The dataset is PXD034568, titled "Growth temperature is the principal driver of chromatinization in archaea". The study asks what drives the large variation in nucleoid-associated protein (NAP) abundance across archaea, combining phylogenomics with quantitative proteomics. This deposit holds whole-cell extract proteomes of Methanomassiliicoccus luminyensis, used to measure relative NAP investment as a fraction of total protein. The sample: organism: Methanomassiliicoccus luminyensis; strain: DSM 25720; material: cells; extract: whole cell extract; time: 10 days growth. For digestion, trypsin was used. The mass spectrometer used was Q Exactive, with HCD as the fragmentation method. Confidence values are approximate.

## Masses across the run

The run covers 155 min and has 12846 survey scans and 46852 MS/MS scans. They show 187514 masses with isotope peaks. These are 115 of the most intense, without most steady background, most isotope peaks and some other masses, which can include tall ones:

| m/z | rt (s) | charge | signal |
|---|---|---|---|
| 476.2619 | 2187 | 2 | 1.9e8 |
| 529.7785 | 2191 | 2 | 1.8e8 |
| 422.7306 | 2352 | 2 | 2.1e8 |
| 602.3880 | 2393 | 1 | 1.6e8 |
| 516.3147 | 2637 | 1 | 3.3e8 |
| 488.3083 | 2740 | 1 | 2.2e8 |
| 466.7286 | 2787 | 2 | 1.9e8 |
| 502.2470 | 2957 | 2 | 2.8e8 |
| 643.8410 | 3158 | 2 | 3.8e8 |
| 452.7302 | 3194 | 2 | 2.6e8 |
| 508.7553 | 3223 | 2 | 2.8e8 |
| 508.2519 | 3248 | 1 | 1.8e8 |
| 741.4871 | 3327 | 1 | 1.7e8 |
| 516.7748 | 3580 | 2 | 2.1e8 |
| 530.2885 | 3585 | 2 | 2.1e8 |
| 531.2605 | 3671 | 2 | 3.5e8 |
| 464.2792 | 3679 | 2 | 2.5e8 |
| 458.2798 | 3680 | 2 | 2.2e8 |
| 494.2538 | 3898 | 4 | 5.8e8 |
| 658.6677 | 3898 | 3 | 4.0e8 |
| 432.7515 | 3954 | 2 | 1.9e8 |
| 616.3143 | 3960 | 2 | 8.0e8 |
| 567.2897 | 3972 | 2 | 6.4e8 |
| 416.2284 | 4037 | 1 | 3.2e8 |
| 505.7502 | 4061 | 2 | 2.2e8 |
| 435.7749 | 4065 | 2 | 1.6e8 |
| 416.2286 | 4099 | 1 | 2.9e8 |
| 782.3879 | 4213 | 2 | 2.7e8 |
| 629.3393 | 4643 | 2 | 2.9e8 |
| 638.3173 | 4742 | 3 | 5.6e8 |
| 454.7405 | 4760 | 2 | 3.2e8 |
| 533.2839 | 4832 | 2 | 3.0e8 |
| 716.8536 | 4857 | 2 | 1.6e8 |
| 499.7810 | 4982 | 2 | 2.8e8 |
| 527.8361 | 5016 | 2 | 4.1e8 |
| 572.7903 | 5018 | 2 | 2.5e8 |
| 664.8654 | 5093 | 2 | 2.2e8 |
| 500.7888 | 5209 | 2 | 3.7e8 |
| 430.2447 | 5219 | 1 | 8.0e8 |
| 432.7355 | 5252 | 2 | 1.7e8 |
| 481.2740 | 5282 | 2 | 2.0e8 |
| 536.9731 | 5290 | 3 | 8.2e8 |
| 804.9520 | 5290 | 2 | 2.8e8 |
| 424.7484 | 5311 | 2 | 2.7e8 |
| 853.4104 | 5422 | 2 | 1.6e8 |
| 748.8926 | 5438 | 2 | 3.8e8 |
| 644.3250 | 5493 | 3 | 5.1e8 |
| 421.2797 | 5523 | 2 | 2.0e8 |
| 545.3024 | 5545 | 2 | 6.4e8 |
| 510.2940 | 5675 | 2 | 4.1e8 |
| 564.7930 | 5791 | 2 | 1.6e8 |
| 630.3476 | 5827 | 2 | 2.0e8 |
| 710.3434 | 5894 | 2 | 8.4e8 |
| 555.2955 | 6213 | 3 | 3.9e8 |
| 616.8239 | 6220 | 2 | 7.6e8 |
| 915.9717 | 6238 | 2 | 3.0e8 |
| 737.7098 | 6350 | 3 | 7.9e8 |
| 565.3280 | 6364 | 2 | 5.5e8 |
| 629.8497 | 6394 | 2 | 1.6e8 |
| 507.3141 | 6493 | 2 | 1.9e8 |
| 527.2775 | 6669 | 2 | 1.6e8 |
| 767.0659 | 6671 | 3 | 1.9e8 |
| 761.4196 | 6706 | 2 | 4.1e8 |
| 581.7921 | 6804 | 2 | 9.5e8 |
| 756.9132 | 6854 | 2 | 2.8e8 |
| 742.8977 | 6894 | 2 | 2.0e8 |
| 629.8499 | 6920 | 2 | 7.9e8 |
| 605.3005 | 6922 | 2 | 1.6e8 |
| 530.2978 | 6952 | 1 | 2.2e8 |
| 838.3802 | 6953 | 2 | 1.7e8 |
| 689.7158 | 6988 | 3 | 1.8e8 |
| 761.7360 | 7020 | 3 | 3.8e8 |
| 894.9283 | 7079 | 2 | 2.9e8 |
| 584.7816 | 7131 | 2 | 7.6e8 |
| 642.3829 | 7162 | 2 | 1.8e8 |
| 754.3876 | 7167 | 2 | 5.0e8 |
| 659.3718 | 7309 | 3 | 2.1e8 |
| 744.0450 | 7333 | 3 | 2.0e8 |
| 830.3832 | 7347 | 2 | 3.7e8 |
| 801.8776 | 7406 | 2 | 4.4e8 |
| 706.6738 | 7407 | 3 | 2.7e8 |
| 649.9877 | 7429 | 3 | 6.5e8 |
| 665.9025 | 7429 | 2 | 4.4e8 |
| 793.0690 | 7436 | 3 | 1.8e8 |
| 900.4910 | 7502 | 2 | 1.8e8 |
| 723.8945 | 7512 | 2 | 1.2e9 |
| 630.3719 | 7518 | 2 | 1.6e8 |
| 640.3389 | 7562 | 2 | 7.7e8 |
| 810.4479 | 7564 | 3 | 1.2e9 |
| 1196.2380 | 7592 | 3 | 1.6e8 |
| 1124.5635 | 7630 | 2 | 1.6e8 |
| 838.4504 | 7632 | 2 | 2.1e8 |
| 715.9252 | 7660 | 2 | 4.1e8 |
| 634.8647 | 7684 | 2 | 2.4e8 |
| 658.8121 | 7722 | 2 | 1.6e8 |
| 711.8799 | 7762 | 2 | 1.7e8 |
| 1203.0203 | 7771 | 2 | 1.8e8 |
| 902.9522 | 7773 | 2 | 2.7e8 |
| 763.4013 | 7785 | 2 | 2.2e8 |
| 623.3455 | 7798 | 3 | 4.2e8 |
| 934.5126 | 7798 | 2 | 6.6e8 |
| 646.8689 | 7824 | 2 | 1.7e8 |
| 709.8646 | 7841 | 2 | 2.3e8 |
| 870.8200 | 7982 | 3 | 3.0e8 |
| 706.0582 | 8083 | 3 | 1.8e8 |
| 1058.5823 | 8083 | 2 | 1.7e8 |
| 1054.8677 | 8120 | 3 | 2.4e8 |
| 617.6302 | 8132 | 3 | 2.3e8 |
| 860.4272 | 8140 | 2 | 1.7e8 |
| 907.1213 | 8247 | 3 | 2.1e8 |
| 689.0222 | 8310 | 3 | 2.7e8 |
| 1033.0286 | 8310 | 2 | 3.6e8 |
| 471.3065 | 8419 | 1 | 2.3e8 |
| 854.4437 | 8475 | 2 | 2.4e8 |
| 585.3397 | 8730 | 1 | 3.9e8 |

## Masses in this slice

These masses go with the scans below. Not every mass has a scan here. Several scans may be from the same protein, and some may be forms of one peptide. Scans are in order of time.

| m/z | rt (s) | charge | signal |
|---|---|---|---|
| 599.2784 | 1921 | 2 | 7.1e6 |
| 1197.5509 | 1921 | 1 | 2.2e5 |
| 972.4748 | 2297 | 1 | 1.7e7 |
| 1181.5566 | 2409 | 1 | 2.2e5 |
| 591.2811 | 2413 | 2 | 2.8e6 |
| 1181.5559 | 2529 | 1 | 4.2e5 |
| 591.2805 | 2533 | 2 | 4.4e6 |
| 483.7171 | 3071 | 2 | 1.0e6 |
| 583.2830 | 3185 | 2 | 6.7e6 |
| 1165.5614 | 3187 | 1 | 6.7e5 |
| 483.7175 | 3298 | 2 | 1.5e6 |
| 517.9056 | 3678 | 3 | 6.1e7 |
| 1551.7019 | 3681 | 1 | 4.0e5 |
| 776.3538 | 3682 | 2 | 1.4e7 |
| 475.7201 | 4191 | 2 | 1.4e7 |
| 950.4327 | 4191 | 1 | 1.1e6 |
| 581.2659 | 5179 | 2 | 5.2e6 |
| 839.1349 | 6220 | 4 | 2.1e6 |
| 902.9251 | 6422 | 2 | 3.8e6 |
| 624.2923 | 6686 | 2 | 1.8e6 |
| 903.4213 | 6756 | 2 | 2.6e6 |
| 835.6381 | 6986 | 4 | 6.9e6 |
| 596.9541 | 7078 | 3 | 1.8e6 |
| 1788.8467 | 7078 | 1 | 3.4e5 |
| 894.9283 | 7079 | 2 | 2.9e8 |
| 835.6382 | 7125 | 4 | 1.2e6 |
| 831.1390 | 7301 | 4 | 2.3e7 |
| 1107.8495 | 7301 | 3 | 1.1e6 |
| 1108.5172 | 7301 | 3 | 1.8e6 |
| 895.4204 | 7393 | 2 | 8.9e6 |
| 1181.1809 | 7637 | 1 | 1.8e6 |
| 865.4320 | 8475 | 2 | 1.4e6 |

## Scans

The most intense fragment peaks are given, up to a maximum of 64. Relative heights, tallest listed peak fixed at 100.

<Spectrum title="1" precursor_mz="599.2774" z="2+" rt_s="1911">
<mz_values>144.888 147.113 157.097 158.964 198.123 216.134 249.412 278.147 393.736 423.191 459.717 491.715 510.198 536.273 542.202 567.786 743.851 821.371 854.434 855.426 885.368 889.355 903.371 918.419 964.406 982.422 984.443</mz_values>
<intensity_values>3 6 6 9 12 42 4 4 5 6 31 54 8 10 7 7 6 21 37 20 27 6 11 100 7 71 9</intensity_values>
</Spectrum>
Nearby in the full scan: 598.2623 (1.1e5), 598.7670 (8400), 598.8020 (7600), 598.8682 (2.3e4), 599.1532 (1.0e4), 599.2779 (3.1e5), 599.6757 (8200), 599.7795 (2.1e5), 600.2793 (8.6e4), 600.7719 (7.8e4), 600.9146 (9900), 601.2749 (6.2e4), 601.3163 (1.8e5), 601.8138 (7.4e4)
Ion assignments: y1 +K (147.113), y3 +M[Oxidation]E (423.191), y4 +L (536.273), y7 +SM[Oxidation]D (885.368), y8 +P (982.422), y8^2 (491.715), b2 +SK (216.134), y7-CH4SO (821.371), y8-CH4SO (918.419), y8-H2O (964.406), y8-CH4SO^2 (459.717), b2-H2O (198.123)
Rank 1: SKPSM[Oxidation]DLM[Oxidation]EK - very high

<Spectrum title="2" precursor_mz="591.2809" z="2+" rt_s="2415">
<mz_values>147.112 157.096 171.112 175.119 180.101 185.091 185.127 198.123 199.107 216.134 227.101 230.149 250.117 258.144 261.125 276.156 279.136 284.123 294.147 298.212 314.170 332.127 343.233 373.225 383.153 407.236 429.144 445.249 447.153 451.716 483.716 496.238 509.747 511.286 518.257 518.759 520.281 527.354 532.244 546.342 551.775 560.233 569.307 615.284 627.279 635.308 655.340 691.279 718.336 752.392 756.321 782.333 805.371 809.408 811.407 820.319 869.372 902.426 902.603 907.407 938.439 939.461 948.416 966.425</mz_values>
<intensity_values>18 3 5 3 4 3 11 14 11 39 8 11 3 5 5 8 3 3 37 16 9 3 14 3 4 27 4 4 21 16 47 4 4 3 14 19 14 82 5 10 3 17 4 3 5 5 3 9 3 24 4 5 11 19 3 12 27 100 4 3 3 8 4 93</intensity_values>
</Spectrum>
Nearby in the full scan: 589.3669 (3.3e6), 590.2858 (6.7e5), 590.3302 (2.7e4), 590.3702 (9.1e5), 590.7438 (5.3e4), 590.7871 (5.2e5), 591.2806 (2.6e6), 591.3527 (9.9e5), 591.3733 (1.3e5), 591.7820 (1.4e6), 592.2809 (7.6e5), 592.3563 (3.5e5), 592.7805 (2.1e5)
Against scan 1, the neutral mass is about 15.99 Da lighter. Shared peaks include that scan's b2 and y1. Shifted by that mass, divided by the ion's charge: that scan's y4 to 520.281, y7 to 869.372, y8 to 966.425, y8^2 to 483.716.
Ion assignments: y1 +K (147.112), y2 +E (276.156), y4 +LM (520.281), y5 +D (635.308), y7 +SM[Oxidation] (869.372), y8 +P (966.425), y8^2 (483.716), b2 +SK (216.134), y2-H2O (258.144), y7-CH4SO (805.371), y8-CH4SO (902.426), y8-H2O (948.416), y8-CH4SO^2 (451.716), b2-H2O (198.123), b2-NH3 (199.107), int(PSM[Oxidation]) (332.127), int(PSM[Oxidation]D) (447.153), int(PSM[Oxidation]DL) (560.233), int(PSM[Oxidation]DLM) (691.279)
Rank 1: SKPSM[Oxidation]DLMEK - very high

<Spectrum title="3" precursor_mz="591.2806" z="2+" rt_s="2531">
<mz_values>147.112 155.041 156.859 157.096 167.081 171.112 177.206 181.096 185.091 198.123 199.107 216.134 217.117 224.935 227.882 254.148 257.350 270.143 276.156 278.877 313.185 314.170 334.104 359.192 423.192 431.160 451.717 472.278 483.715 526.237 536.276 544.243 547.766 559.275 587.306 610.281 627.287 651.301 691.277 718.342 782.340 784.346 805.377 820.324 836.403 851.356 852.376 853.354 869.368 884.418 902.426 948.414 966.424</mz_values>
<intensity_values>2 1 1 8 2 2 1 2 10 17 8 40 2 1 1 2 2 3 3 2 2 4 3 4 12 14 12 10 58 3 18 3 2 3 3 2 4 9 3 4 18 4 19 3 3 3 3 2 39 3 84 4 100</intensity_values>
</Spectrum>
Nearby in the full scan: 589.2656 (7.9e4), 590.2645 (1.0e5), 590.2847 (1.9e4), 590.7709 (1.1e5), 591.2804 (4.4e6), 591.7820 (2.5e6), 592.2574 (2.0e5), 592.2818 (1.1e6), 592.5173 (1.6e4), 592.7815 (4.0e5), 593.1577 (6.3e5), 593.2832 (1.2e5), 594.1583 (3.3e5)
The same precursor as scan 2, but 2 min later. A modification may sit on another residue here, which would move the fragments between the two sites. The peaks in common include scan 2's b2, y1, y2, y7, y8 and y8^2.
Ion assignments: y1 +K (147.112), y2 +E (276.156), y3 +M[Oxidation] (423.192), y4 +L (536.276), y5 +D (651.301), y6 +M (782.340), y7 +S (869.368), y8 +P (966.424), y8^2 (483.715), y9^2 +K (547.766), b2 +SK (216.134), b3 +P (313.185), y3-CH4SO (359.192), y4-CH4SO (472.278), y5-CH4SO (587.306), y6-CH4SO (718.342), y7-CH4SO (805.377), y7-H2O (851.356), y8-CH4SO (902.426), y8-H2O (948.414), y8-CH4SO^2 (451.717), b2-H2O (198.123), b2-NH3 (199.107), int(PS-CO) (157.096), int(PS-H2O) (167.081), int(PS) (185.091), int(SMD) (334.104), int(PSMD) (431.160), int(PSMDL) (544.243), int(PSMDLM[Oxidation]) (691.277)
Rank 1: SKPSMDLM[Oxidation]EK - very high

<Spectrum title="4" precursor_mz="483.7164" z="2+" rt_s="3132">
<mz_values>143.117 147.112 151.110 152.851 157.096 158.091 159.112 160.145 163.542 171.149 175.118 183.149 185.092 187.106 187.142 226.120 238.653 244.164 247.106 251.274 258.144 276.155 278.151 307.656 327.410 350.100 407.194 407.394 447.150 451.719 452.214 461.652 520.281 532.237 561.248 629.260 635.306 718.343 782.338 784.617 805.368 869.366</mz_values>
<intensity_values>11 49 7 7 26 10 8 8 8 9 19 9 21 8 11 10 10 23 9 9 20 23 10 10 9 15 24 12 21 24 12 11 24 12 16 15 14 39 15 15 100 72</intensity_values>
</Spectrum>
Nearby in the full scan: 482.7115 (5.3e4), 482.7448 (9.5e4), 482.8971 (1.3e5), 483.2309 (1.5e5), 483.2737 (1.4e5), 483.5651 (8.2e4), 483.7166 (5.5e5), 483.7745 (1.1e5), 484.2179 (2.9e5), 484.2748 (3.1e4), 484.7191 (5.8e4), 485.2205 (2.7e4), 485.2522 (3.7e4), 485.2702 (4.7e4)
Relative to scan 3, the neutral mass is about 215.13 Da lighter. Recurring here: that scan's y1, y2, y6 and y7.
Ion assignments: y1 +K (147.112), y2 +E (276.155), y3 +M (407.194), y4 +L (520.281), y5 +D (635.306), y6 +M[Oxidation] (782.338), y7 +S (869.366), b2 +PS (185.092), b4 +M[Oxidation]D (447.150), y2-H2O (258.144), y6-CH4SO (718.343), y7-CH4SO (805.368), a2 (157.096), parent-CH4SO^2 (451.719), int(SM[Oxidation]D) (350.100)
Rank 1: PSM[Oxidation]DLMEK - very high

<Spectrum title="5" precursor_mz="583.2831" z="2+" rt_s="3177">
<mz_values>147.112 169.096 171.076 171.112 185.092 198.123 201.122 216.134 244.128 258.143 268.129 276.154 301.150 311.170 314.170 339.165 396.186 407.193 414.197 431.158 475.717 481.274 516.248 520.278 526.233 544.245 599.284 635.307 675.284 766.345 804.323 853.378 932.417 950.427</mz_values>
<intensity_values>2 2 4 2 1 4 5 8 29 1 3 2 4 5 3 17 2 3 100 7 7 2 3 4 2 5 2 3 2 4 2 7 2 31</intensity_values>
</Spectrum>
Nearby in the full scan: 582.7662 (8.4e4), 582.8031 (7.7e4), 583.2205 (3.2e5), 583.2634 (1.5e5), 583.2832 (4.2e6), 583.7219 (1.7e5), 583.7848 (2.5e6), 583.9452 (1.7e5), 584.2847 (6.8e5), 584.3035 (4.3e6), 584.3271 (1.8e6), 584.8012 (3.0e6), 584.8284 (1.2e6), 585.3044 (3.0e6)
Against scan 3, the neutral mass is about 16.00 Da lighter. Recurring here: that scan's b2, y1 and y2. Moved by the same mass: that scan's y3 to 407.193, y4 to 520.278, y5 to 635.307, y6 to 766.345, y7 to 853.378.
Ion assignments: y1 +K (147.112), y2 +E (276.154), y3 +M (407.193), y4 +L (520.278), y5 +D (635.307), y6 +M (766.345), y7 +S (853.378), y8 +P (950.427), y8^2 (475.717), b2 +SK (216.134), y2-H2O (258.143), y8-H2O (932.417), b2-H2O (198.123), int(PSMD) (431.158), int(PSMDL) (544.245), int(PSMDLM) (675.284)
Rank 1: SKPSMDLMEK - very high

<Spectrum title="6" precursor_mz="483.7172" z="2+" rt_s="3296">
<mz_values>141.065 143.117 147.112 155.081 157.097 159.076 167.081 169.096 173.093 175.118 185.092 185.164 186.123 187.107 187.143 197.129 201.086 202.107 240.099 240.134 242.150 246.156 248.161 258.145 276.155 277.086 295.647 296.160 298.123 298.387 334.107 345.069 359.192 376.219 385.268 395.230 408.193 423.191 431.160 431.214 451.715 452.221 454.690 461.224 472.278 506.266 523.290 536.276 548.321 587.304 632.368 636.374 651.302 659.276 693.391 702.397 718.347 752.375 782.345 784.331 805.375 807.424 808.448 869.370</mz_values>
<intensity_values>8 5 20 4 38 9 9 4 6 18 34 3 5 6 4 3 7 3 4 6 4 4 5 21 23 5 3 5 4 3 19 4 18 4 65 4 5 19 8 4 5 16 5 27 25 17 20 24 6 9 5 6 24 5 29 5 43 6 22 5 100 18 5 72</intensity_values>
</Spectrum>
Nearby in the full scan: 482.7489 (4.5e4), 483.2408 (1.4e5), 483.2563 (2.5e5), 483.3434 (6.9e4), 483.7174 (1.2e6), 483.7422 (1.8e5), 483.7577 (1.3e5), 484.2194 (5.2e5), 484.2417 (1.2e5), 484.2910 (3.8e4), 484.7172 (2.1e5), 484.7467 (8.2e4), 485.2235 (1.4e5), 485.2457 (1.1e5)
Same precursor as scan 4, but 3 min later. A modification may sit on another residue here, which would move the fragments between the two sites. Recurring here: scan 4's b2, y1, y2, y6 and y7.
Ion assignments: y1 +K (147.112), y2 +E (276.155), y3 +M[Oxidation] (423.191), y4 +L (536.276), y5 +D (651.302), y6 +M (782.345), y7 +S (869.370), b2 +PS (185.092), b4 +MD (431.160), y2-H2O (258.145), y3-CH4SO (359.192), y4-CH4SO (472.278), y5-CH4SO (587.304), y6-CH4SO (718.347), y7-CH4SO (805.375), b2-H2O (167.081), b3-H2O (298.123), a2 (157.097), parent-CH4SO^2 (451.715), int(SMD) (334.107)
Rank 1: PSMDLM[Oxidation]EK - very high

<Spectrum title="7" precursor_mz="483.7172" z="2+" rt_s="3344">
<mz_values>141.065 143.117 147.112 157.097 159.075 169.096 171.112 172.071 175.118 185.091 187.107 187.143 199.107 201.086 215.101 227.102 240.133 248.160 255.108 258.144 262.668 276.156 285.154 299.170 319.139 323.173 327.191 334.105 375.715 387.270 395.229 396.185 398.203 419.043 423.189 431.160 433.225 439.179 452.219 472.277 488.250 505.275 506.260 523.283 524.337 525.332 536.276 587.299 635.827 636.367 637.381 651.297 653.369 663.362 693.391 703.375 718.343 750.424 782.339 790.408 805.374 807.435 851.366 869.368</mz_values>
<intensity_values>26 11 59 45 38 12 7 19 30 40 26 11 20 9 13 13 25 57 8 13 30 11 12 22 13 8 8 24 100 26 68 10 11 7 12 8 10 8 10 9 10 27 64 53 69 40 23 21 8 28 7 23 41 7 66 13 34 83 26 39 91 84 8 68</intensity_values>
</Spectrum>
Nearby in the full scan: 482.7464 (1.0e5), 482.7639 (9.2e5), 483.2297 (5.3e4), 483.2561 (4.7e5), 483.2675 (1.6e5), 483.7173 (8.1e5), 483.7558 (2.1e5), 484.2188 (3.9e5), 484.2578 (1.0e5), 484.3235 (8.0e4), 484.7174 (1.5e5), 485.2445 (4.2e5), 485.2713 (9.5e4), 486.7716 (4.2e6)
The same precursor as scan 6. The peaks in common include scan 6's b4, y1, y2, y3, y4, y5, y6 and y7.
Ion assignments: y1 +K (147.112), y2 +E (276.156), y3 +M[Oxidation] (423.189), y4 +L (536.276), y5 +D (651.297), y6 +M (782.339), y7 +S (869.368), b2 +PS (185.091), b4 +MD (431.160), y2-H2O (258.144), y4-CH4SO (472.277), y5-CH4SO (587.299), y6-CH4SO (718.343), y7-CH4SO (805.374), y7-H2O (851.366), a2 (157.097)
Rank 1: PSMDLM[Oxidation]EK - very high

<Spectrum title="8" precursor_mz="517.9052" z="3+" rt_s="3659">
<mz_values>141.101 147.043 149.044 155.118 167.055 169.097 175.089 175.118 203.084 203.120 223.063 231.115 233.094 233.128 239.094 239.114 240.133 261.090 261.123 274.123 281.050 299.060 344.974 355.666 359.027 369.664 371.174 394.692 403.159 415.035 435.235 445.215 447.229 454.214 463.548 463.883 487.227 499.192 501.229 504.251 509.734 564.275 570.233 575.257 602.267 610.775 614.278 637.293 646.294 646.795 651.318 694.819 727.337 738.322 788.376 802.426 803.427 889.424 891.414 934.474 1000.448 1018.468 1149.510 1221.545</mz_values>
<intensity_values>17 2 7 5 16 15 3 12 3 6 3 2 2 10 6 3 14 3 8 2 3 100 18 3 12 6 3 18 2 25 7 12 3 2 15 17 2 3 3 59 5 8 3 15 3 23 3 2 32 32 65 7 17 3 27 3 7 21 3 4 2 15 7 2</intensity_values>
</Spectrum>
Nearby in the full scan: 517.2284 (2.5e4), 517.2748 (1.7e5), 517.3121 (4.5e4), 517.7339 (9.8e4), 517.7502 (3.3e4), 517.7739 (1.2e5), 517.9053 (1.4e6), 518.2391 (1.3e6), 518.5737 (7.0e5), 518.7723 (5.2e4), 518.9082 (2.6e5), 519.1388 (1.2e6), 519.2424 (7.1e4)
Ion assignments: y1 +R (175.118), y4 +GSQ (447.229), y5 +G (504.251), y6 +F (651.318), y7 +H (788.376), y7^2 (394.692), y8 +T (889.424), y8^2 (445.215), y9 +E (1018.468), y9^2 (509.734), y10 +M (1149.510), y10^2 (575.257), y11^2 +A (610.775), y12^2 +A (646.294), y13^2 +P (694.819), y13^3 (463.548), b2 +YP (261.123), y5-NH3 (487.227), y9-H2O (1000.448), y9-NH3^2 (501.229), y11-NH3^2 (602.267), y12-H2O^2 (637.293), a2 (233.128), int(PA-CO) (141.101), int(PA) (169.097), int(AM-CO) (175.089), int(AM) (203.084), int(ME-CO) (233.094), int(TH) (239.114), int(PAA) (240.133), int(ME) (261.090), int(AAM) (274.123), int(PAAM) (371.174), int(METH) (499.192), y13^3 M+1 (463.883), y12^2 M+1 (646.795)
Rank 1: YPAAMETHFGGSQR - very high

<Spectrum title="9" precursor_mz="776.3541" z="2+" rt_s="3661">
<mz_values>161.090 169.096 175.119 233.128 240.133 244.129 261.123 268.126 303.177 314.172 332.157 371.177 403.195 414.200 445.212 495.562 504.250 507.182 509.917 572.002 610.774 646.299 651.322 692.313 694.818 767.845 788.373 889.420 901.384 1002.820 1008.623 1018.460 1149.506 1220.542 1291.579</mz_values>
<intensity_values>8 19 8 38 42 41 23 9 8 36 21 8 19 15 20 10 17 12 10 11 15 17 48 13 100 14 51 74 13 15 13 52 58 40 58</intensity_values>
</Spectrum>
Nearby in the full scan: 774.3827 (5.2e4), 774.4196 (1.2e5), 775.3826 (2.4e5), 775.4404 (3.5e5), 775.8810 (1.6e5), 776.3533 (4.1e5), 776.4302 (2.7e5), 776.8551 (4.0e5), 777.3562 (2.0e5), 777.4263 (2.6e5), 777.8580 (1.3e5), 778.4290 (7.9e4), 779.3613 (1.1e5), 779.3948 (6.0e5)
Same neutral mass as scan 8, at another charge and at about the same time. Shared peaks include that scan's y7, y8, y8^2, y9, y10, y11^2, y12^2 and y13^2.
Ion assignments: y1 +R (175.119), y2 +Q (303.177), y5 +GGS (504.250), y6 +F (651.322), y7 +H (788.373), y8 +T (889.420), y8^2 (445.212), y9 +E (1018.460), y10 +M (1149.506), y11 +A (1220.542), y11^2 (610.774), y12 +A (1291.579), y12^2 (646.299), y13^2 +P (694.818), b2 +YP (261.123), b3 +A (332.157), b4 +A (403.195), b8 (901.384), a2 (233.128), parent-NH3^2 (767.845), int(PA) (169.096), int(PAA) (240.133)
Rank 1: YPAAMETHFGGSQR - very high

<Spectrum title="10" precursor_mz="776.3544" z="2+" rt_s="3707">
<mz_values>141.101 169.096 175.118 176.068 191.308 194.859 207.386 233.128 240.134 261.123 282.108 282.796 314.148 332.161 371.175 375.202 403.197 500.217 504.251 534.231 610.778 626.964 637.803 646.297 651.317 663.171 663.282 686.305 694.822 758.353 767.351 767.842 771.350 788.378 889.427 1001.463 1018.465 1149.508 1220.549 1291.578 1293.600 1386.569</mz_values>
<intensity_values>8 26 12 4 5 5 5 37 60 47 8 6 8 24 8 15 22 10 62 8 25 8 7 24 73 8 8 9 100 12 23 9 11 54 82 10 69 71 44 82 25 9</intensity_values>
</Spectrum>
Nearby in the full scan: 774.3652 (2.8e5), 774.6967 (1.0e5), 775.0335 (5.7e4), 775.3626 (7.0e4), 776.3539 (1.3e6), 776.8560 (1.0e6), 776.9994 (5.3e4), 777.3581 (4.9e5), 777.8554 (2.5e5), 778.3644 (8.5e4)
Same neutral mass as scan 8, at another charge. The peaks in common include scan 8's y6, y7, y8, y9, y10, y11^2, y12^2 and y13^2.
Ion assignments: y1 +R (175.118), y5 (504.251), y6 +F (651.317), y7 +H (788.378), y8 +T (889.427), y9 +E (1018.465), y10 +M (1149.508), y11 +A (1220.549), y11^2 (610.778), y12 +A (1291.578), y12^2 (646.297), y13^2 +P (694.822), b2 +YP (261.123), b3 +A (332.161), b4 +A (403.197), b5 +M (534.231), b6 +E (663.282), y7-NH3 (771.350), y13-NH3^2 (686.305), b3-H2O (314.148), a2 (233.128), a4 (375.202), parent-H2O^2 (767.351), parent-NH3^2 (767.842), int(PA-CO) (141.101), int(PA) (169.096), int(PAA) (240.134), int(PAAM) (371.175), int(PAAME) (500.217)
Rank 1: YPAAMETHFGGSQR - very high

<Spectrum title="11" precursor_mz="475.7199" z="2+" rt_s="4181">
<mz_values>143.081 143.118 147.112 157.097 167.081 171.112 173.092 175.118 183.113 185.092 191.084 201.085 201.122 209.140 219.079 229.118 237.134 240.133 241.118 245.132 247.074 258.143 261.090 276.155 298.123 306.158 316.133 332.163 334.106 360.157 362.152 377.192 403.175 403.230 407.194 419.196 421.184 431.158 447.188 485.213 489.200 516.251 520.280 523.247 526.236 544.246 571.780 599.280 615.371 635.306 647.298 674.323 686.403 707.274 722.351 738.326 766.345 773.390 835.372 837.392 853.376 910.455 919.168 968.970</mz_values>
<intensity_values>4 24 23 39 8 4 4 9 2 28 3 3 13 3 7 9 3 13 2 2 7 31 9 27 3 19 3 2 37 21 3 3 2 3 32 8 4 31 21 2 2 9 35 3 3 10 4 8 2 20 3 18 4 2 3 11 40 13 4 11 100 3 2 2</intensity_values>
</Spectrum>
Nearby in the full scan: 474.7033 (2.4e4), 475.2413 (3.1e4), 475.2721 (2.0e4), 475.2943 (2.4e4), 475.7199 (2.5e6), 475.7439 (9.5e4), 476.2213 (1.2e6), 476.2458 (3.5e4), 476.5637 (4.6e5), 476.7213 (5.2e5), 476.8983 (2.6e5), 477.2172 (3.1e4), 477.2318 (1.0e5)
Against scan 4, this peptide measures about 15.99 Da lighter. Recurring here: scan 4's b2, y1, y2, y3, y4 and y5. Shifted by that mass: that scan's b4 to 431.158, y6 to 766.345, y7 to 853.376.
Ion assignments: y1 +K (147.112), y2 +E (276.155), y3 +M (407.194), y4 +L (520.280), y5 +D (635.306), y6 +M (766.345), y7 +S (853.376), b2 +PS (185.092), b3 +M (316.133), b4 +D (431.158), b5 +L (544.246), y2-H2O (258.143), y7-H2O (835.372), b2-H2O (167.081), b3-H2O (298.123), b5-H2O (526.236), a2 (157.097), a5 (516.251), int(SM-CO) (191.084), int(DL-CO) (201.122), int(SM) (219.079), int(DL) (229.118), int(LM) (245.132), int(MD) (247.074), int(ME) (261.090), int(SMD) (334.106), int(MDL) (360.157), int(SMDL) (447.188), int(DLME) (489.200)
Rank 1: PSMDLMEK - very high

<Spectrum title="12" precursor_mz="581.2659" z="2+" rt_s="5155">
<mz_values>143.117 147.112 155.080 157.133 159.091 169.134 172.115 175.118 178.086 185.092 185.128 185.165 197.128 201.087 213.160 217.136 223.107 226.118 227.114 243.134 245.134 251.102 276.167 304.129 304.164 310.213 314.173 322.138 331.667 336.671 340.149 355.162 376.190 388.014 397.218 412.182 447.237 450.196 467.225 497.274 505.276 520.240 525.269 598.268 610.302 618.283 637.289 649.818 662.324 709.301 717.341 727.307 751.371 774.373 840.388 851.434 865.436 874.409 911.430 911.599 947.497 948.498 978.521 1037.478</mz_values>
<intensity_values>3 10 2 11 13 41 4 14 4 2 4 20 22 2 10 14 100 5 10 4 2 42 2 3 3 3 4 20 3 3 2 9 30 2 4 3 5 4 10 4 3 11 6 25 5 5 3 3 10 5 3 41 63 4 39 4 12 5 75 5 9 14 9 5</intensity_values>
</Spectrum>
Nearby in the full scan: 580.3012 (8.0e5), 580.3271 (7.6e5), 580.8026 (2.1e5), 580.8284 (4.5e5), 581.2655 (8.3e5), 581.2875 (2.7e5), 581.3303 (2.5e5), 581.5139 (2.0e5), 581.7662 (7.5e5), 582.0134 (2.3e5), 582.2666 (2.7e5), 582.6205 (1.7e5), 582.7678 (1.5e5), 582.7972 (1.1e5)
Ion assignments: y1 +R (175.118), y2 +E (304.164), y3 +Y (467.225), y4 +M (598.268), y5 +E (727.307), y6 +L (840.388), y7 +A (911.430), b2 +SY (251.102), b3 +A (322.138), y3-NH3 (450.196), y5-H2O (709.301), y6-NH3^2 (412.182), b3-H2O (304.129), a2 (223.107), int(AL-CO) (157.133), int(AL) (185.128), int(LE) (243.134), int(ALE) (314.173)
Rank 1: SYALEMYER - very high

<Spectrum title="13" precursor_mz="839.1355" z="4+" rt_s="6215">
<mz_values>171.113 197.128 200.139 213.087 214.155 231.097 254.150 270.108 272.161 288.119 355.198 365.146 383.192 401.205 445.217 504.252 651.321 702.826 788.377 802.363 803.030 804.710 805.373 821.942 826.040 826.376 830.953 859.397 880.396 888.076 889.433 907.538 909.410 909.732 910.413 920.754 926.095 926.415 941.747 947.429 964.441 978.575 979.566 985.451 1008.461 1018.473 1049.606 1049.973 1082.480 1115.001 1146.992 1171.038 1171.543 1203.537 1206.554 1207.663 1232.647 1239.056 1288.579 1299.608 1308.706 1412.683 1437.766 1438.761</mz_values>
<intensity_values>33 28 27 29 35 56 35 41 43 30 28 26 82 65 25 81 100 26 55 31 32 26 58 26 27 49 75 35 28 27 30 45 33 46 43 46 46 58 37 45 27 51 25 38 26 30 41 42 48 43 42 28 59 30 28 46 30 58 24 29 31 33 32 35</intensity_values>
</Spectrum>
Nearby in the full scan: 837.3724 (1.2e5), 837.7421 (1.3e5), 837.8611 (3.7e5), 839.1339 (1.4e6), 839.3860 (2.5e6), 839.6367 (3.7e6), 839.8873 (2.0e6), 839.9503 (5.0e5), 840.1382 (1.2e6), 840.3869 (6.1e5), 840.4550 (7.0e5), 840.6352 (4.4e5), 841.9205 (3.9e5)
Compared with scan 10, this peptide measures about 1801.82 Da heavier. Shared peaks include that scan's y5, y6, y7, y8 and y9.
Ion assignments: y5 (504.252), y6 +F (651.321), y7 +H (788.377), y8 +T (889.433), y8^2 (445.217), y9 +E (1018.473), y13^2 (702.826), y17^2 (1008.461), y20^3 +LEM[Oxidation] (802.363), y21^3 +A (826.040), y22^3 +Y (880.396), y23^3 +S (909.410), y24^3 +N (947.429), b2 +LG (171.113), b3 +T (272.161), b4 +E (401.205), b3-H2O (254.150), b4-H2O (383.192), int(GTE-H2O) (270.108), int(GTE) (288.119), int(NSY) (365.146), y21^3 M+1 (826.376)
Rank 1: LGTEINSYALEM[Oxidation]YERYPAAM[Oxidation]ETHFGGSQR - very high

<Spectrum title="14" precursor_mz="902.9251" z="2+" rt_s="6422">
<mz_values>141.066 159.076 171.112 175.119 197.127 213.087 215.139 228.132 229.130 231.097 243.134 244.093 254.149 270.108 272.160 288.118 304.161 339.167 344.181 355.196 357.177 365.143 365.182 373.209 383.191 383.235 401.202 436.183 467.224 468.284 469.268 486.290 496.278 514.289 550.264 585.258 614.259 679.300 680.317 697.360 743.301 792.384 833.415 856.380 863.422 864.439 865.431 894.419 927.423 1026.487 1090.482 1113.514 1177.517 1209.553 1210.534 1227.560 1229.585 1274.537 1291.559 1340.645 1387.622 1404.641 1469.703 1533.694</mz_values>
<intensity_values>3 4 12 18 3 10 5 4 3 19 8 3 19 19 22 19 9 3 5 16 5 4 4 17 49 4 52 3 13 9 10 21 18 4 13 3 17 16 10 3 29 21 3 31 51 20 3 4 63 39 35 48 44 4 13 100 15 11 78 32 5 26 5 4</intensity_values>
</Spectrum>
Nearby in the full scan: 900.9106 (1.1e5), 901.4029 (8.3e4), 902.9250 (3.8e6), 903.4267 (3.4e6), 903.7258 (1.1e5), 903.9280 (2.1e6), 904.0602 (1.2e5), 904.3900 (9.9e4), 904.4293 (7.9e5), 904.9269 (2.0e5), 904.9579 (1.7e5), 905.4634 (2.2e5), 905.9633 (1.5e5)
Compared with scan 13, the neutral mass is about 1548.68 Da lighter. The peaks in common include scan 13's b2, b3 and b4.
Ion assignments: y1 +R (175.119), y2 +E (304.161), y3 +Y (467.224), y4 +M[Oxidation] (614.259), y5 +E (743.301), y6 +L (856.380), y7 +A (927.423), y8 +Y (1090.482), y9 +S (1177.517), y10 +N (1291.559), y11 +I (1404.641), y12 +E (1533.694), b2 +LG (171.112), b3 +T (272.160), b4 +E (401.202), b5 +I (514.289), y4-CH4SO (550.264), y5-CH4SO (679.300), y6-CH4SO (792.384), y7-CH4SO (863.422), y8-CH4SO (1026.487), y9-CH4SO (1113.514), y10-CH4SO (1227.560), y10-NH3 (1274.537), y11-CH4SO (1340.645), y11-NH3 (1387.622), b3-H2O (254.149), b4-H2O (383.191), b5-H2O (496.278), a4 (373.209), a5 (486.290), int(GT-H2O) (141.066), int(GT) (159.076), int(TE-H2O) (213.087), int(EI-CO) (215.139), int(IN) (228.132), int(TE) (231.097), int(EI) (243.134), int(GTE-H2O) (270.108), int(GTE) (288.118), int(EIN-H2O) (339.167), int(TEI) (344.181), int(EIN) (357.177), int(NSY) (365.143), int(NSYA) (436.183)
Rank 1: LGTEINSYALEM[Oxidation]YER - very high

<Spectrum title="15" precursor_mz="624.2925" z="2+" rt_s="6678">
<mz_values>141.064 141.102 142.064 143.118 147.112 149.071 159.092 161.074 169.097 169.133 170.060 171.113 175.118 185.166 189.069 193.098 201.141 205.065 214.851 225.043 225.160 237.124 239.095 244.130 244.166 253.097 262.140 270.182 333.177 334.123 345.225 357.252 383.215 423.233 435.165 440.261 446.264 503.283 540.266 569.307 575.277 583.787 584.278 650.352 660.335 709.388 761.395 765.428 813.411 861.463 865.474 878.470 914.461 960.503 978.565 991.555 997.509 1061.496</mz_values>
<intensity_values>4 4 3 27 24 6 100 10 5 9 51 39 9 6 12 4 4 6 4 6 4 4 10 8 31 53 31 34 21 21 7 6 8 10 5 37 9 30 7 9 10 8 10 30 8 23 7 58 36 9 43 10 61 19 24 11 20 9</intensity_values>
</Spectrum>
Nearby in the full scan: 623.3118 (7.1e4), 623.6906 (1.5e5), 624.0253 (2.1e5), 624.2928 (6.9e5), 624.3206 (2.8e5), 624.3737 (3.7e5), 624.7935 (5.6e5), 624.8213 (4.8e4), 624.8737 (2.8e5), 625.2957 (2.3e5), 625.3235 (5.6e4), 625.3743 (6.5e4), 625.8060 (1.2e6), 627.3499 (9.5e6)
Ion assignments: y1 +K (147.112), y2 +D (262.140), y3 +A (333.177), y4 +L (446.264), y5 +G (503.283), y6 +F (650.352), y7 +Y (813.411), y8 +T (914.461), y9 +M[Oxidation] (1061.496), b2 +WM[Oxidation] (334.123), b3 +T (435.165), y2-H2O (244.130), imm(W) (159.092)
Rank 1: WM[Oxidation]TYFGLADK - very high

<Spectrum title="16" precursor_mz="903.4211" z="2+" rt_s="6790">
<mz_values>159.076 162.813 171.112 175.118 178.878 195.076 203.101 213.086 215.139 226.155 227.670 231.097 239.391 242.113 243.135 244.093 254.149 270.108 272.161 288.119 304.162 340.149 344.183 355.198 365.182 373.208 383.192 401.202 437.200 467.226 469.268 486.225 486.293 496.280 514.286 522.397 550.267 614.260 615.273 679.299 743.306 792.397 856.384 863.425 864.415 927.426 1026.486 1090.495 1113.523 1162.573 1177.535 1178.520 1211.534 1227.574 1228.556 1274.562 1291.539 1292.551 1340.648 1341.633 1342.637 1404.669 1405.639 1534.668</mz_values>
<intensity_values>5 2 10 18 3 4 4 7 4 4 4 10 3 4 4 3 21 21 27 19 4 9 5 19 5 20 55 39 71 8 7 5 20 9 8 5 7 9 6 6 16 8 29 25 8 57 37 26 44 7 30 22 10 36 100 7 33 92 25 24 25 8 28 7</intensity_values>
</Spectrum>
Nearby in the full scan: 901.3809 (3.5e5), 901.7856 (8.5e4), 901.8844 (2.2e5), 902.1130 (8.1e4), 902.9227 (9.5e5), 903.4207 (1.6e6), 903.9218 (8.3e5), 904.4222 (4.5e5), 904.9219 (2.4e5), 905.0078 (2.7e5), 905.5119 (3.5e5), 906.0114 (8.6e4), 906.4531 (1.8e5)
Compared with scan 14, this peptide measures about 0.99 Da heavier. The peaks in common include that scan's y2, y3, y4, y5, y6, y7, y8 and y9. Shifted by that mass: that scan's y10 to 1292.551, y11 to 1405.639, y12 to 1534.668.
Ion assignments: y1 +R (175.118), y2 +E (304.162), y3 +Y (467.226), y4 +M[Oxidation] (614.260), y5 +E (743.306), y6 +L (856.384), y7 +A (927.426), y8 +Y (1090.495), y9 +S (1177.535), y10 +N[Deamidated] (1292.551), y11 +I (1405.639), y12 +E (1534.668), b2 +LG (171.112), b3 +T (272.161), b4 +E (401.202), b5 +I (514.286), y7-CH4SO (863.425), y8-CH4SO (1026.486), y9-CH4SO (1113.523), y10-CH4SO (1228.556), y11-CH4SO (1341.633), b3-H2O (254.149), b4-H2O (383.192), b5-H2O (496.280), a4 (373.208), a5 (486.293), int(GT) (159.076), int(TE-CO) (203.101), int(TE-H2O) (213.086), int(EI-CO) (215.139), int(TE) (231.097), int(EI) (243.135), int(GTE-H2O) (270.108), int(GTE) (288.119), int(TEI) (344.183), y11-CH4SO M+1 (1342.637)
Rank 1: LGTEIN[Deamidated]SYALEM[Oxidation]YER - very high

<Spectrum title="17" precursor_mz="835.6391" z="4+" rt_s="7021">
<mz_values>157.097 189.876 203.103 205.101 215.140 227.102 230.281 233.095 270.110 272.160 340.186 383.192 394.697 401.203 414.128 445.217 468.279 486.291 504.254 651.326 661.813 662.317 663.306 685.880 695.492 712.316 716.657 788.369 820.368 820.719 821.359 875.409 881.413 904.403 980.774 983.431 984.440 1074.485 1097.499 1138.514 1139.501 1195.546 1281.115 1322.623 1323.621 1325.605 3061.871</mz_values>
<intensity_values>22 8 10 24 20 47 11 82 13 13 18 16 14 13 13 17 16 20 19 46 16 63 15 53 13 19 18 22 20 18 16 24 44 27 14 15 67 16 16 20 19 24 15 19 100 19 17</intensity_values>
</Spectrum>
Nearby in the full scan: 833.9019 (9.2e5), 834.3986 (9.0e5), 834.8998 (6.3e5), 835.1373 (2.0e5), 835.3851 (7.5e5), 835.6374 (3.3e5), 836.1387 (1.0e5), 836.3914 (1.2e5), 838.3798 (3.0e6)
Ion assignments: y5 (504.254), y6 +F (651.326), y7 +H (788.369), y7^2 (394.697), y8^2 +T (445.217), y19^2 (1138.514), y21^3 +AL (820.719), b3 +LGT (272.160), b4 +E (401.203), b12 (1322.623), b26^3 (983.431), b4-H2O (383.192), b12 M+1 (1323.621)
Rank 1: LGTEINSYALEMYERYPAAM[Oxidation]ETHFGGSQR selected as M+2 - moderate; else LGTEINSYALEM[Oxidation]YERYPAAMETHFGGSQR selected as M+2 - very low

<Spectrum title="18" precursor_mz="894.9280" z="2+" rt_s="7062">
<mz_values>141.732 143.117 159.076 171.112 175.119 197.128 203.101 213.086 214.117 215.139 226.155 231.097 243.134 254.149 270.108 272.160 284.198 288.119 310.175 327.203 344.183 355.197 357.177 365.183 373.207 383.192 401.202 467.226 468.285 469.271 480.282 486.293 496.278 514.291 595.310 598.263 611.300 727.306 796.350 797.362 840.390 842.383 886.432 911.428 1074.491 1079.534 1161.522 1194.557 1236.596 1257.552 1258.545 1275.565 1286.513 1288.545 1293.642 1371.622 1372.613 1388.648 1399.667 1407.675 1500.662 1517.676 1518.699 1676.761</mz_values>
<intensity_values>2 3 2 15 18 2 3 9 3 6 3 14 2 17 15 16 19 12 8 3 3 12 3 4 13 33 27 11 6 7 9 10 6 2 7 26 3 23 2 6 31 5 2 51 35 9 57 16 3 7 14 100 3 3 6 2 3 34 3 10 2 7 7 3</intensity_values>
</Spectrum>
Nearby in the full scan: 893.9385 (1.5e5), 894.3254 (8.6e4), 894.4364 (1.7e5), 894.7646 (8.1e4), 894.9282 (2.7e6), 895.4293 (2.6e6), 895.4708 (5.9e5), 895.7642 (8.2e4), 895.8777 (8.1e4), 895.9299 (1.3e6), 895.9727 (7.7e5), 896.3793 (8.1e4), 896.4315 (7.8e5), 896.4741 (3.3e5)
Relative to scan 14, this peptide measures about 15.99 Da lighter. Recurring here: that scan's b2, b3, b4, b5, y1 and y3. Moved by the same mass: that scan's y4 to 598.263, y5 to 727.306, y6 to 840.390, y7 to 911.428, y8 to 1074.491.
Ion assignments: y1 +R (175.119), y3 +YE (467.226), y4 +M (598.263), y5 +E (727.306), y6 +L (840.390), y7 +A (911.428), y8 +Y (1074.491), y9 +S (1161.522), y10 +N (1275.565), y11 +I (1388.648), b2 +LG (171.112), b3 +T (272.160), b4 +E (401.202), b5 +I (514.291), y10-H2O (1257.552), y10-NH3 (1258.545), y11-NH3 (1371.622), y12-NH3 (1500.662), b3-H2O (254.149), b4-H2O (383.192), b5-H2O (496.278), b6-NH3 (611.300), a2 (143.117), a4 (373.207), a5 (486.293), int(GT) (159.076), int(TE-CO) (203.101), int(TE-H2O) (213.086), int(EI-CO) (215.139), int(TE) (231.097), int(EI) (243.134), int(GTE-H2O) (270.108), int(GTE) (288.119), int(TEI) (344.183), int(EIN) (357.177), y11-NH3 M+1 (1372.613)
Rank 1: LGTEINSYALEMYER - very high

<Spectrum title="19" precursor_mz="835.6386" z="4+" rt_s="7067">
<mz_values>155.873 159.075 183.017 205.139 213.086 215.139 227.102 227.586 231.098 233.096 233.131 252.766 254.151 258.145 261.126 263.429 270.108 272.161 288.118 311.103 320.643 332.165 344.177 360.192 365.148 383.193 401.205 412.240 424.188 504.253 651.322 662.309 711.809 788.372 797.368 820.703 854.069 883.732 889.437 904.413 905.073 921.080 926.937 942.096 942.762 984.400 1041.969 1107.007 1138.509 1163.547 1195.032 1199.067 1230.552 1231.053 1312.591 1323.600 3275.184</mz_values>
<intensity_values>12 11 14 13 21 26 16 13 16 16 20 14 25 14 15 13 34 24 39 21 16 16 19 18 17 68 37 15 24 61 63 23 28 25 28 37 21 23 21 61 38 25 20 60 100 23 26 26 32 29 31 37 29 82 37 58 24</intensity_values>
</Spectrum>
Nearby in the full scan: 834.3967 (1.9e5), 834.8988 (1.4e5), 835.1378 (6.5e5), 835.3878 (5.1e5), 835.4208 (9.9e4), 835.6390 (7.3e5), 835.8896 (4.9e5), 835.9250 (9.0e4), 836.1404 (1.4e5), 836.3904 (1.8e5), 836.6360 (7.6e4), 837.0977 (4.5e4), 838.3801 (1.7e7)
Ion assignments: y5 (504.253), y6 +F (651.322), y7 +H (788.372), y8 +T (889.437), y16^2 (926.937), y19^2 +EMY (1138.509), y20^2 +L (1195.032), y21^2 +A (1230.552), y21^3 (820.703), y24^3 +NSY (942.096), b3 +LGT (272.161), b4 +E (401.205), b3-H2O (254.151), b4-H2O (383.193), int(GTE-H2O) (270.108), int(GTE) (288.118), int(NSY) (365.148), y21^2 M+1 (1231.053)
Rank 1: LGTEINSYALEMYERYPAAM[Oxidation]ETHFGGSQR selected as M+2 - moderate; else LGTEINSYALEM[Oxidation]YERYPAAMETHFGGSQR selected as M+2 - very low

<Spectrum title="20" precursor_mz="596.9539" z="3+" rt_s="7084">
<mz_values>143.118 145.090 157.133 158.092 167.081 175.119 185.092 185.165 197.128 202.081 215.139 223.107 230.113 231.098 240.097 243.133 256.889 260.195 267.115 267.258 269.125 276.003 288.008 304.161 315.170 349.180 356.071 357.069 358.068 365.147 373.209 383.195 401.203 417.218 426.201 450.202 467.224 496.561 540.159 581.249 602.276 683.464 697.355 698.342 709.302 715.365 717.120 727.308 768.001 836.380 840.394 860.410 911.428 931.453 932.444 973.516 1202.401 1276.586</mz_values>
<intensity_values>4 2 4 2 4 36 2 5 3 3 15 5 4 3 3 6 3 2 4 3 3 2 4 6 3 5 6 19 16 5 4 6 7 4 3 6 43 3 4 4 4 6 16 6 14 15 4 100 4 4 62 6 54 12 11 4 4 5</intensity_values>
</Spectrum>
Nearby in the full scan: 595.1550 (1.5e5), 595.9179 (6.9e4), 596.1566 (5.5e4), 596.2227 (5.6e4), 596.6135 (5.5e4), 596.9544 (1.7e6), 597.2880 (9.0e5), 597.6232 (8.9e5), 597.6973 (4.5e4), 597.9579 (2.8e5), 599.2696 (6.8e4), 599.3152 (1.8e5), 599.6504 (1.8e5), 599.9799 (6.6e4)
Same neutral mass as scan 18, at another charge and at about the same time. Recurring here: that scan's b4, y1, y3, y5, y6 and y7.
Ion assignments: y1 +R (175.119), y2 +E (304.161), y3 +Y (467.224), y5 +EM (727.308), y6 +L (840.394), y7 +A (911.428), b4 (401.203), b7 +INS (715.365), y1-NH3 (158.092), y3-NH3 (450.202), y5-H2O (709.302), b4-H2O (383.195), b7-H2O (697.355), b7-NH3 (698.342), b8-H2O (860.410), b9-H2O (931.453), b9-NH3 (932.444), a2 (143.118), a4 (373.209), int(NS) (202.081), int(EI-CO) (215.139), int(TE) (231.098), int(EI) (243.133), int(NSY) (365.147)
Rank 1: LGTEINSYALEMYER - high

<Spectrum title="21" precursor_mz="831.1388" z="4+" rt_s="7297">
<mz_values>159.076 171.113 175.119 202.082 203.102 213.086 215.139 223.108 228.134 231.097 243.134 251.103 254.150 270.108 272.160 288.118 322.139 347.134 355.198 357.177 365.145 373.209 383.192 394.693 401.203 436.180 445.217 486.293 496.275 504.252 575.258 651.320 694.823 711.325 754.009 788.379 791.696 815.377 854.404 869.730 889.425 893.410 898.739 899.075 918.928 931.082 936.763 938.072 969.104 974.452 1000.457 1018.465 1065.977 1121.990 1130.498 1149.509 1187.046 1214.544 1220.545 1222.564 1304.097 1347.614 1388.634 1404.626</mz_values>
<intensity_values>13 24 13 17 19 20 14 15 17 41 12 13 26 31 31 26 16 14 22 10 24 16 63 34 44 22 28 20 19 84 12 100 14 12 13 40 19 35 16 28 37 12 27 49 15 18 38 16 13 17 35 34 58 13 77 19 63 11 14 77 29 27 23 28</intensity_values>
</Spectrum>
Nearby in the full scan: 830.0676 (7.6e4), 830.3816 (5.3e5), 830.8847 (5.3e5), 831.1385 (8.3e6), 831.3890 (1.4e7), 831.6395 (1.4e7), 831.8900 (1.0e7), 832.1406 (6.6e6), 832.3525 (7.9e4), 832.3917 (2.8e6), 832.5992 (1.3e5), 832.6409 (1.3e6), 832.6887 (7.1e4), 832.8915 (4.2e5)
Against scan 13, the neutral mass is about 31.99 Da lighter. Recurring here: that scan's b3, b4, y5, y6, y7, y8, y8^2 and y9. Shifted by that mass, divided by the ion's charge: that scan's y20^3 to 791.696, y21^3 to 815.377, y22^3 to 869.730, y23^3 to 898.739, y24^3 to 936.763.
Ion assignments: y1 +R (175.119), y5 (504.252), y6 +F (651.320), y7 +H (788.379), y7^2 (394.693), y8 +T (889.425), y8^2 (445.217), y9 +E (1018.465), y10 +M (1149.509), y10^2 (575.258), y11 +A (1220.545), y13 +PA (1388.634), y13^2 (694.823), y15^2 +RY (854.404), y16^2 +E (918.928), y17^2 +Y (1000.457), y18^2 +M (1065.977), y19^2 +E (1130.498), y19^3 (754.009), y20^2 +L (1187.046), y20^3 (791.696), y21^2 +A (1222.564), y21^3 (815.377), y22^2 +Y (1304.097), y22^3 (869.730), y23^2 +S (1347.614), y23^3 (898.739), y24^2 +N (1404.626), y24^3 (936.763), y25^3 +I (974.452), b2 +LG (171.113), b3 +T (272.160), b4 +E (401.203), y19-NH3^2 (1121.990), b3-H2O (254.150), b4-H2O (383.192), b5-H2O (496.275), a4 (373.209), int(GT) (159.076), int(NS) (202.082), int(TE-CO) (203.102), int(TE-H2O) (213.086), int(EI-CO) (215.139), int(SY-CO) (223.108), int(IN) (228.134), int(TE) (231.097), int(EI) (243.134), int(SY) (251.103), int(GTE-H2O) (270.108), int(GTE) (288.118), int(SYA) (322.139), int(NSY-H2O) (347.134), int(EIN) (357.177), int(NSY) (365.145), int(NSYA) (436.180), y23^3 M+1 (899.075)
Rank 1: LGTEINSYALEMYERYPAAMETHFGGSQR - very high

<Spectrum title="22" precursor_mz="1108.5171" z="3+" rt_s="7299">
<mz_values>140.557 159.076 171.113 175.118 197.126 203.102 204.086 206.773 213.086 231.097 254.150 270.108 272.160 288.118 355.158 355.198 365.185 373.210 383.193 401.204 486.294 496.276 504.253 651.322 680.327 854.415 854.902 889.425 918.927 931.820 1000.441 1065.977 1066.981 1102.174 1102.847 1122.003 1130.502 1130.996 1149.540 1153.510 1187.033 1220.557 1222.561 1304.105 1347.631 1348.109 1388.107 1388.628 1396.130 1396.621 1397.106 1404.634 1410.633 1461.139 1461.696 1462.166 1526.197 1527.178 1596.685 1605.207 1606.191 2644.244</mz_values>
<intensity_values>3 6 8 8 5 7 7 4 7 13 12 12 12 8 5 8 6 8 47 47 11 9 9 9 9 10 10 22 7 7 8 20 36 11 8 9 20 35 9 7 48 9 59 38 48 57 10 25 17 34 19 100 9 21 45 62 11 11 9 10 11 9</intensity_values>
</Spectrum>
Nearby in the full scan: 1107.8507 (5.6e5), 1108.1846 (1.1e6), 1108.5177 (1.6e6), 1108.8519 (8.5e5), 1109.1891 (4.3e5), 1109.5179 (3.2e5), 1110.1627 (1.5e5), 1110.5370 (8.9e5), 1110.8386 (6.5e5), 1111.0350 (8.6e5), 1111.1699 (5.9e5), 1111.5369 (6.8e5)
Ion assignments: y1 +R (175.118), y5 (504.253), y6 +F (651.322), y8 +TH (889.425), y11 +AME (1220.557), y13 +PA (1388.628), y15^2 +RY (854.415), y16^2 +E (918.927), y17^2 +Y (1000.441), y18^2 +M (1065.977), y19^2 +E (1130.502), y20^2 +L (1187.033), y21^2 +A (1222.561), y22^2 +Y (1304.105), y23^2 +S (1347.631), y24^2 +N (1404.634), b2 +LG (171.113), b3 +T (272.160), b4 +E (401.204), y19-NH3^2 (1122.003), y24-NH3^2 (1396.130), b3-H2O (254.150), b4-H2O (383.193), b5-H2O (496.276), a4 (373.210), parent-NH3^3 (1102.174), int(GT) (159.076), int(TE-CO) (203.102), int(TE-H2O) (213.086), int(TE) (231.097), int(GTE-H2O) (270.108), int(GTE) (288.118), y19^2 M+1 (1130.996), y24-NH3^2 M+1 (1396.621)
Rank 1: LGTEINSYALEMYERYPAAMETHFGGSQR selected as M+2 - very high

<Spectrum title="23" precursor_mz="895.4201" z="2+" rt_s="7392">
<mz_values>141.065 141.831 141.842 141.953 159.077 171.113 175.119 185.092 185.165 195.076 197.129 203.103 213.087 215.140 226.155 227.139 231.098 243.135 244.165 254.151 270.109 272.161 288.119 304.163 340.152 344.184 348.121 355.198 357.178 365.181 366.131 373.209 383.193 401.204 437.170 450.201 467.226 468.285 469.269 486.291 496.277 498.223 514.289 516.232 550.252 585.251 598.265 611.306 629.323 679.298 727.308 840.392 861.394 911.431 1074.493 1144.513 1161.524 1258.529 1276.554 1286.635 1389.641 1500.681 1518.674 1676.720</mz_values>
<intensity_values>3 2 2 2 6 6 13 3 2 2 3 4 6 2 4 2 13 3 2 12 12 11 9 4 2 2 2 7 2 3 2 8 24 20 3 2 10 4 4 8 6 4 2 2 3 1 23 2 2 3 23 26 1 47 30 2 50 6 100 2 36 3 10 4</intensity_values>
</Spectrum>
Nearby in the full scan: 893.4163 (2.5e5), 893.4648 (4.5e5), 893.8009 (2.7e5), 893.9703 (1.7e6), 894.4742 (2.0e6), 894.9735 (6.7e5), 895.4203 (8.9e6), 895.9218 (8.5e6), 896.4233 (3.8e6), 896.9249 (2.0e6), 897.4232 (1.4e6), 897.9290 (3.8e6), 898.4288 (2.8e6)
Relative to scan 18, the neutral mass is about 0.98 Da heavier. Recurring here: that scan's y1, y3, y4, y5, y6, y7, y8 and y9. Shifted by that mass: that scan's y10 to 1276.554, y11 to 1389.641.
Ion assignments: y1 +R (175.119), y2 +E (304.163), y3 +Y (467.226), y4 +M (598.265), y5 +E (727.308), y6 +L (840.392), y7 +A (911.431), y8 +Y (1074.493), y9 +S (1161.524), y10 +N[Deamidated] (1276.554), y11 +I (1389.641), y12 +E (1518.674), b2 +LG (171.113), b3 +T (272.161), b4 +E (401.204), b5 +I (514.289), y3-NH3 (450.201), y12-H2O (1500.681), b3-H2O (254.151), b4-H2O (383.193), b5-H2O (496.277), b6-H2O (611.306), b8-H2O (861.394), a3 (244.165), a4 (373.209), a5 (486.291), int(GT-H2O) (141.065), int(GT) (159.077), int(TE-CO) (203.103), int(TE-H2O) (213.087), int(EI-CO) (215.140), int(TE) (231.098), int(EI) (243.135), int(GTE-H2O) (270.109), int(GTE) (288.119), int(TEI) (344.184), int(N[Deamidated]SY-H2O) (348.121), int(N[Deamidated]SY) (366.131), int(N[Deamidated]SYA) (437.170)
Rank 1: LGTEIN[Deamidated]SYALEMYER - very high

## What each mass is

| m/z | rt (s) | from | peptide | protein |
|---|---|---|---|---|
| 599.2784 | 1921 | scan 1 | SKPSM[Oxidation]DLM[Oxidation]EK | mcrA |
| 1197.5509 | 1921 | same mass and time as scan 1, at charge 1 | SKPSM[Oxidation]DLM[Oxidation]EK | mcrA |
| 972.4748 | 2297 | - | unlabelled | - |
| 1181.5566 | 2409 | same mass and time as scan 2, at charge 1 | SKPSM[Oxidation]DLMEK | mcrA |
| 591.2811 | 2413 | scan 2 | SKPSM[Oxidation]DLMEK | mcrA |
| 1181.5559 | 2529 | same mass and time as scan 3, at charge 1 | SKPSMDLM[Oxidation]EK | mcrA |
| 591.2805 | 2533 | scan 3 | SKPSMDLM[Oxidation]EK | mcrA |
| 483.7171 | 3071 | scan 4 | PSM[Oxidation]DLMEK | mcrA |
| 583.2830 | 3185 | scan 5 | SKPSMDLMEK | mcrA |
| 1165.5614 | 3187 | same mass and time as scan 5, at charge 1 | SKPSMDLMEK | mcrA |
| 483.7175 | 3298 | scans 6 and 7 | PSMDLM[Oxidation]EK | mcrA |
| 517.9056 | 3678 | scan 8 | YPAAMETHFGGSQR | mcrA |
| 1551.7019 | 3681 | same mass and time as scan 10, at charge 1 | YPAAMETHFGGSQR | mcrA |
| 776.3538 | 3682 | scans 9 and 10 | YPAAMETHFGGSQR | mcrA |
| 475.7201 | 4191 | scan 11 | PSMDLMEK | mcrA |
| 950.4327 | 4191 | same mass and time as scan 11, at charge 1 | PSMDLMEK | mcrA |
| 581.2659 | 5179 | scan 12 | SYALEMYER | mcrA |
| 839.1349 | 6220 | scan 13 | LGTEINSYALEM[Oxidation]YERYPAAM[Oxidation]ETHFGGSQR | mcrA |
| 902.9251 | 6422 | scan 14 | LGTEINSYALEM[Oxidation]YER | mcrA |
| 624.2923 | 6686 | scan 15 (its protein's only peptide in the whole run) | WM[Oxidation]TYFGLADK | Periplasmic binding protein (R9T983) (rests on one peptide) |
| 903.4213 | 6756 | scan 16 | LGTEIN[Deamidated]SYALEM[Oxidation]YER | mcrA |
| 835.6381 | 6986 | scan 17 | LGTEINSYALEMYERYPAAM[Oxidation]ETHFGGSQR selected as M+2 (site uncertain) | mcrA |
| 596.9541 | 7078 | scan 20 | LGTEINSYALEMYER | mcrA |
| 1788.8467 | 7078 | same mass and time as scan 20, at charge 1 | LGTEINSYALEMYER | mcrA |
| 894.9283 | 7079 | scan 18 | LGTEINSYALEMYER | mcrA |
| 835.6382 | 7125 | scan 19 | LGTEINSYALEMYERYPAAM[Oxidation]ETHFGGSQR selected as M+2 (site uncertain) | mcrA |
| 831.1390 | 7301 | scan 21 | LGTEINSYALEMYERYPAAMETHFGGSQR | mcrA |
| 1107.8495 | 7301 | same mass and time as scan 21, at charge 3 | LGTEINSYALEMYERYPAAMETHFGGSQR | mcrA |
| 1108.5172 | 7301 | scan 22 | LGTEINSYALEMYERYPAAMETHFGGSQR selected as M+2 | mcrA |
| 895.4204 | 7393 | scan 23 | LGTEIN[Deamidated]SYALEMYER | mcrA |
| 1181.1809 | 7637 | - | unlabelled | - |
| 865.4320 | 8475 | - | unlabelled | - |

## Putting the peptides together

- Scans 1, 2, 3, 4, 5, 6, 7, 8, 9, 10, 11, 12, 13, 14, 16, 17, 18, 19, 20, 21, 22 and 23: 6 peptides of McrA (mcrA, G3EKH7, Methanomassiliicoccus luminyensis). These scans cover residues 39-77 of its 152 residues.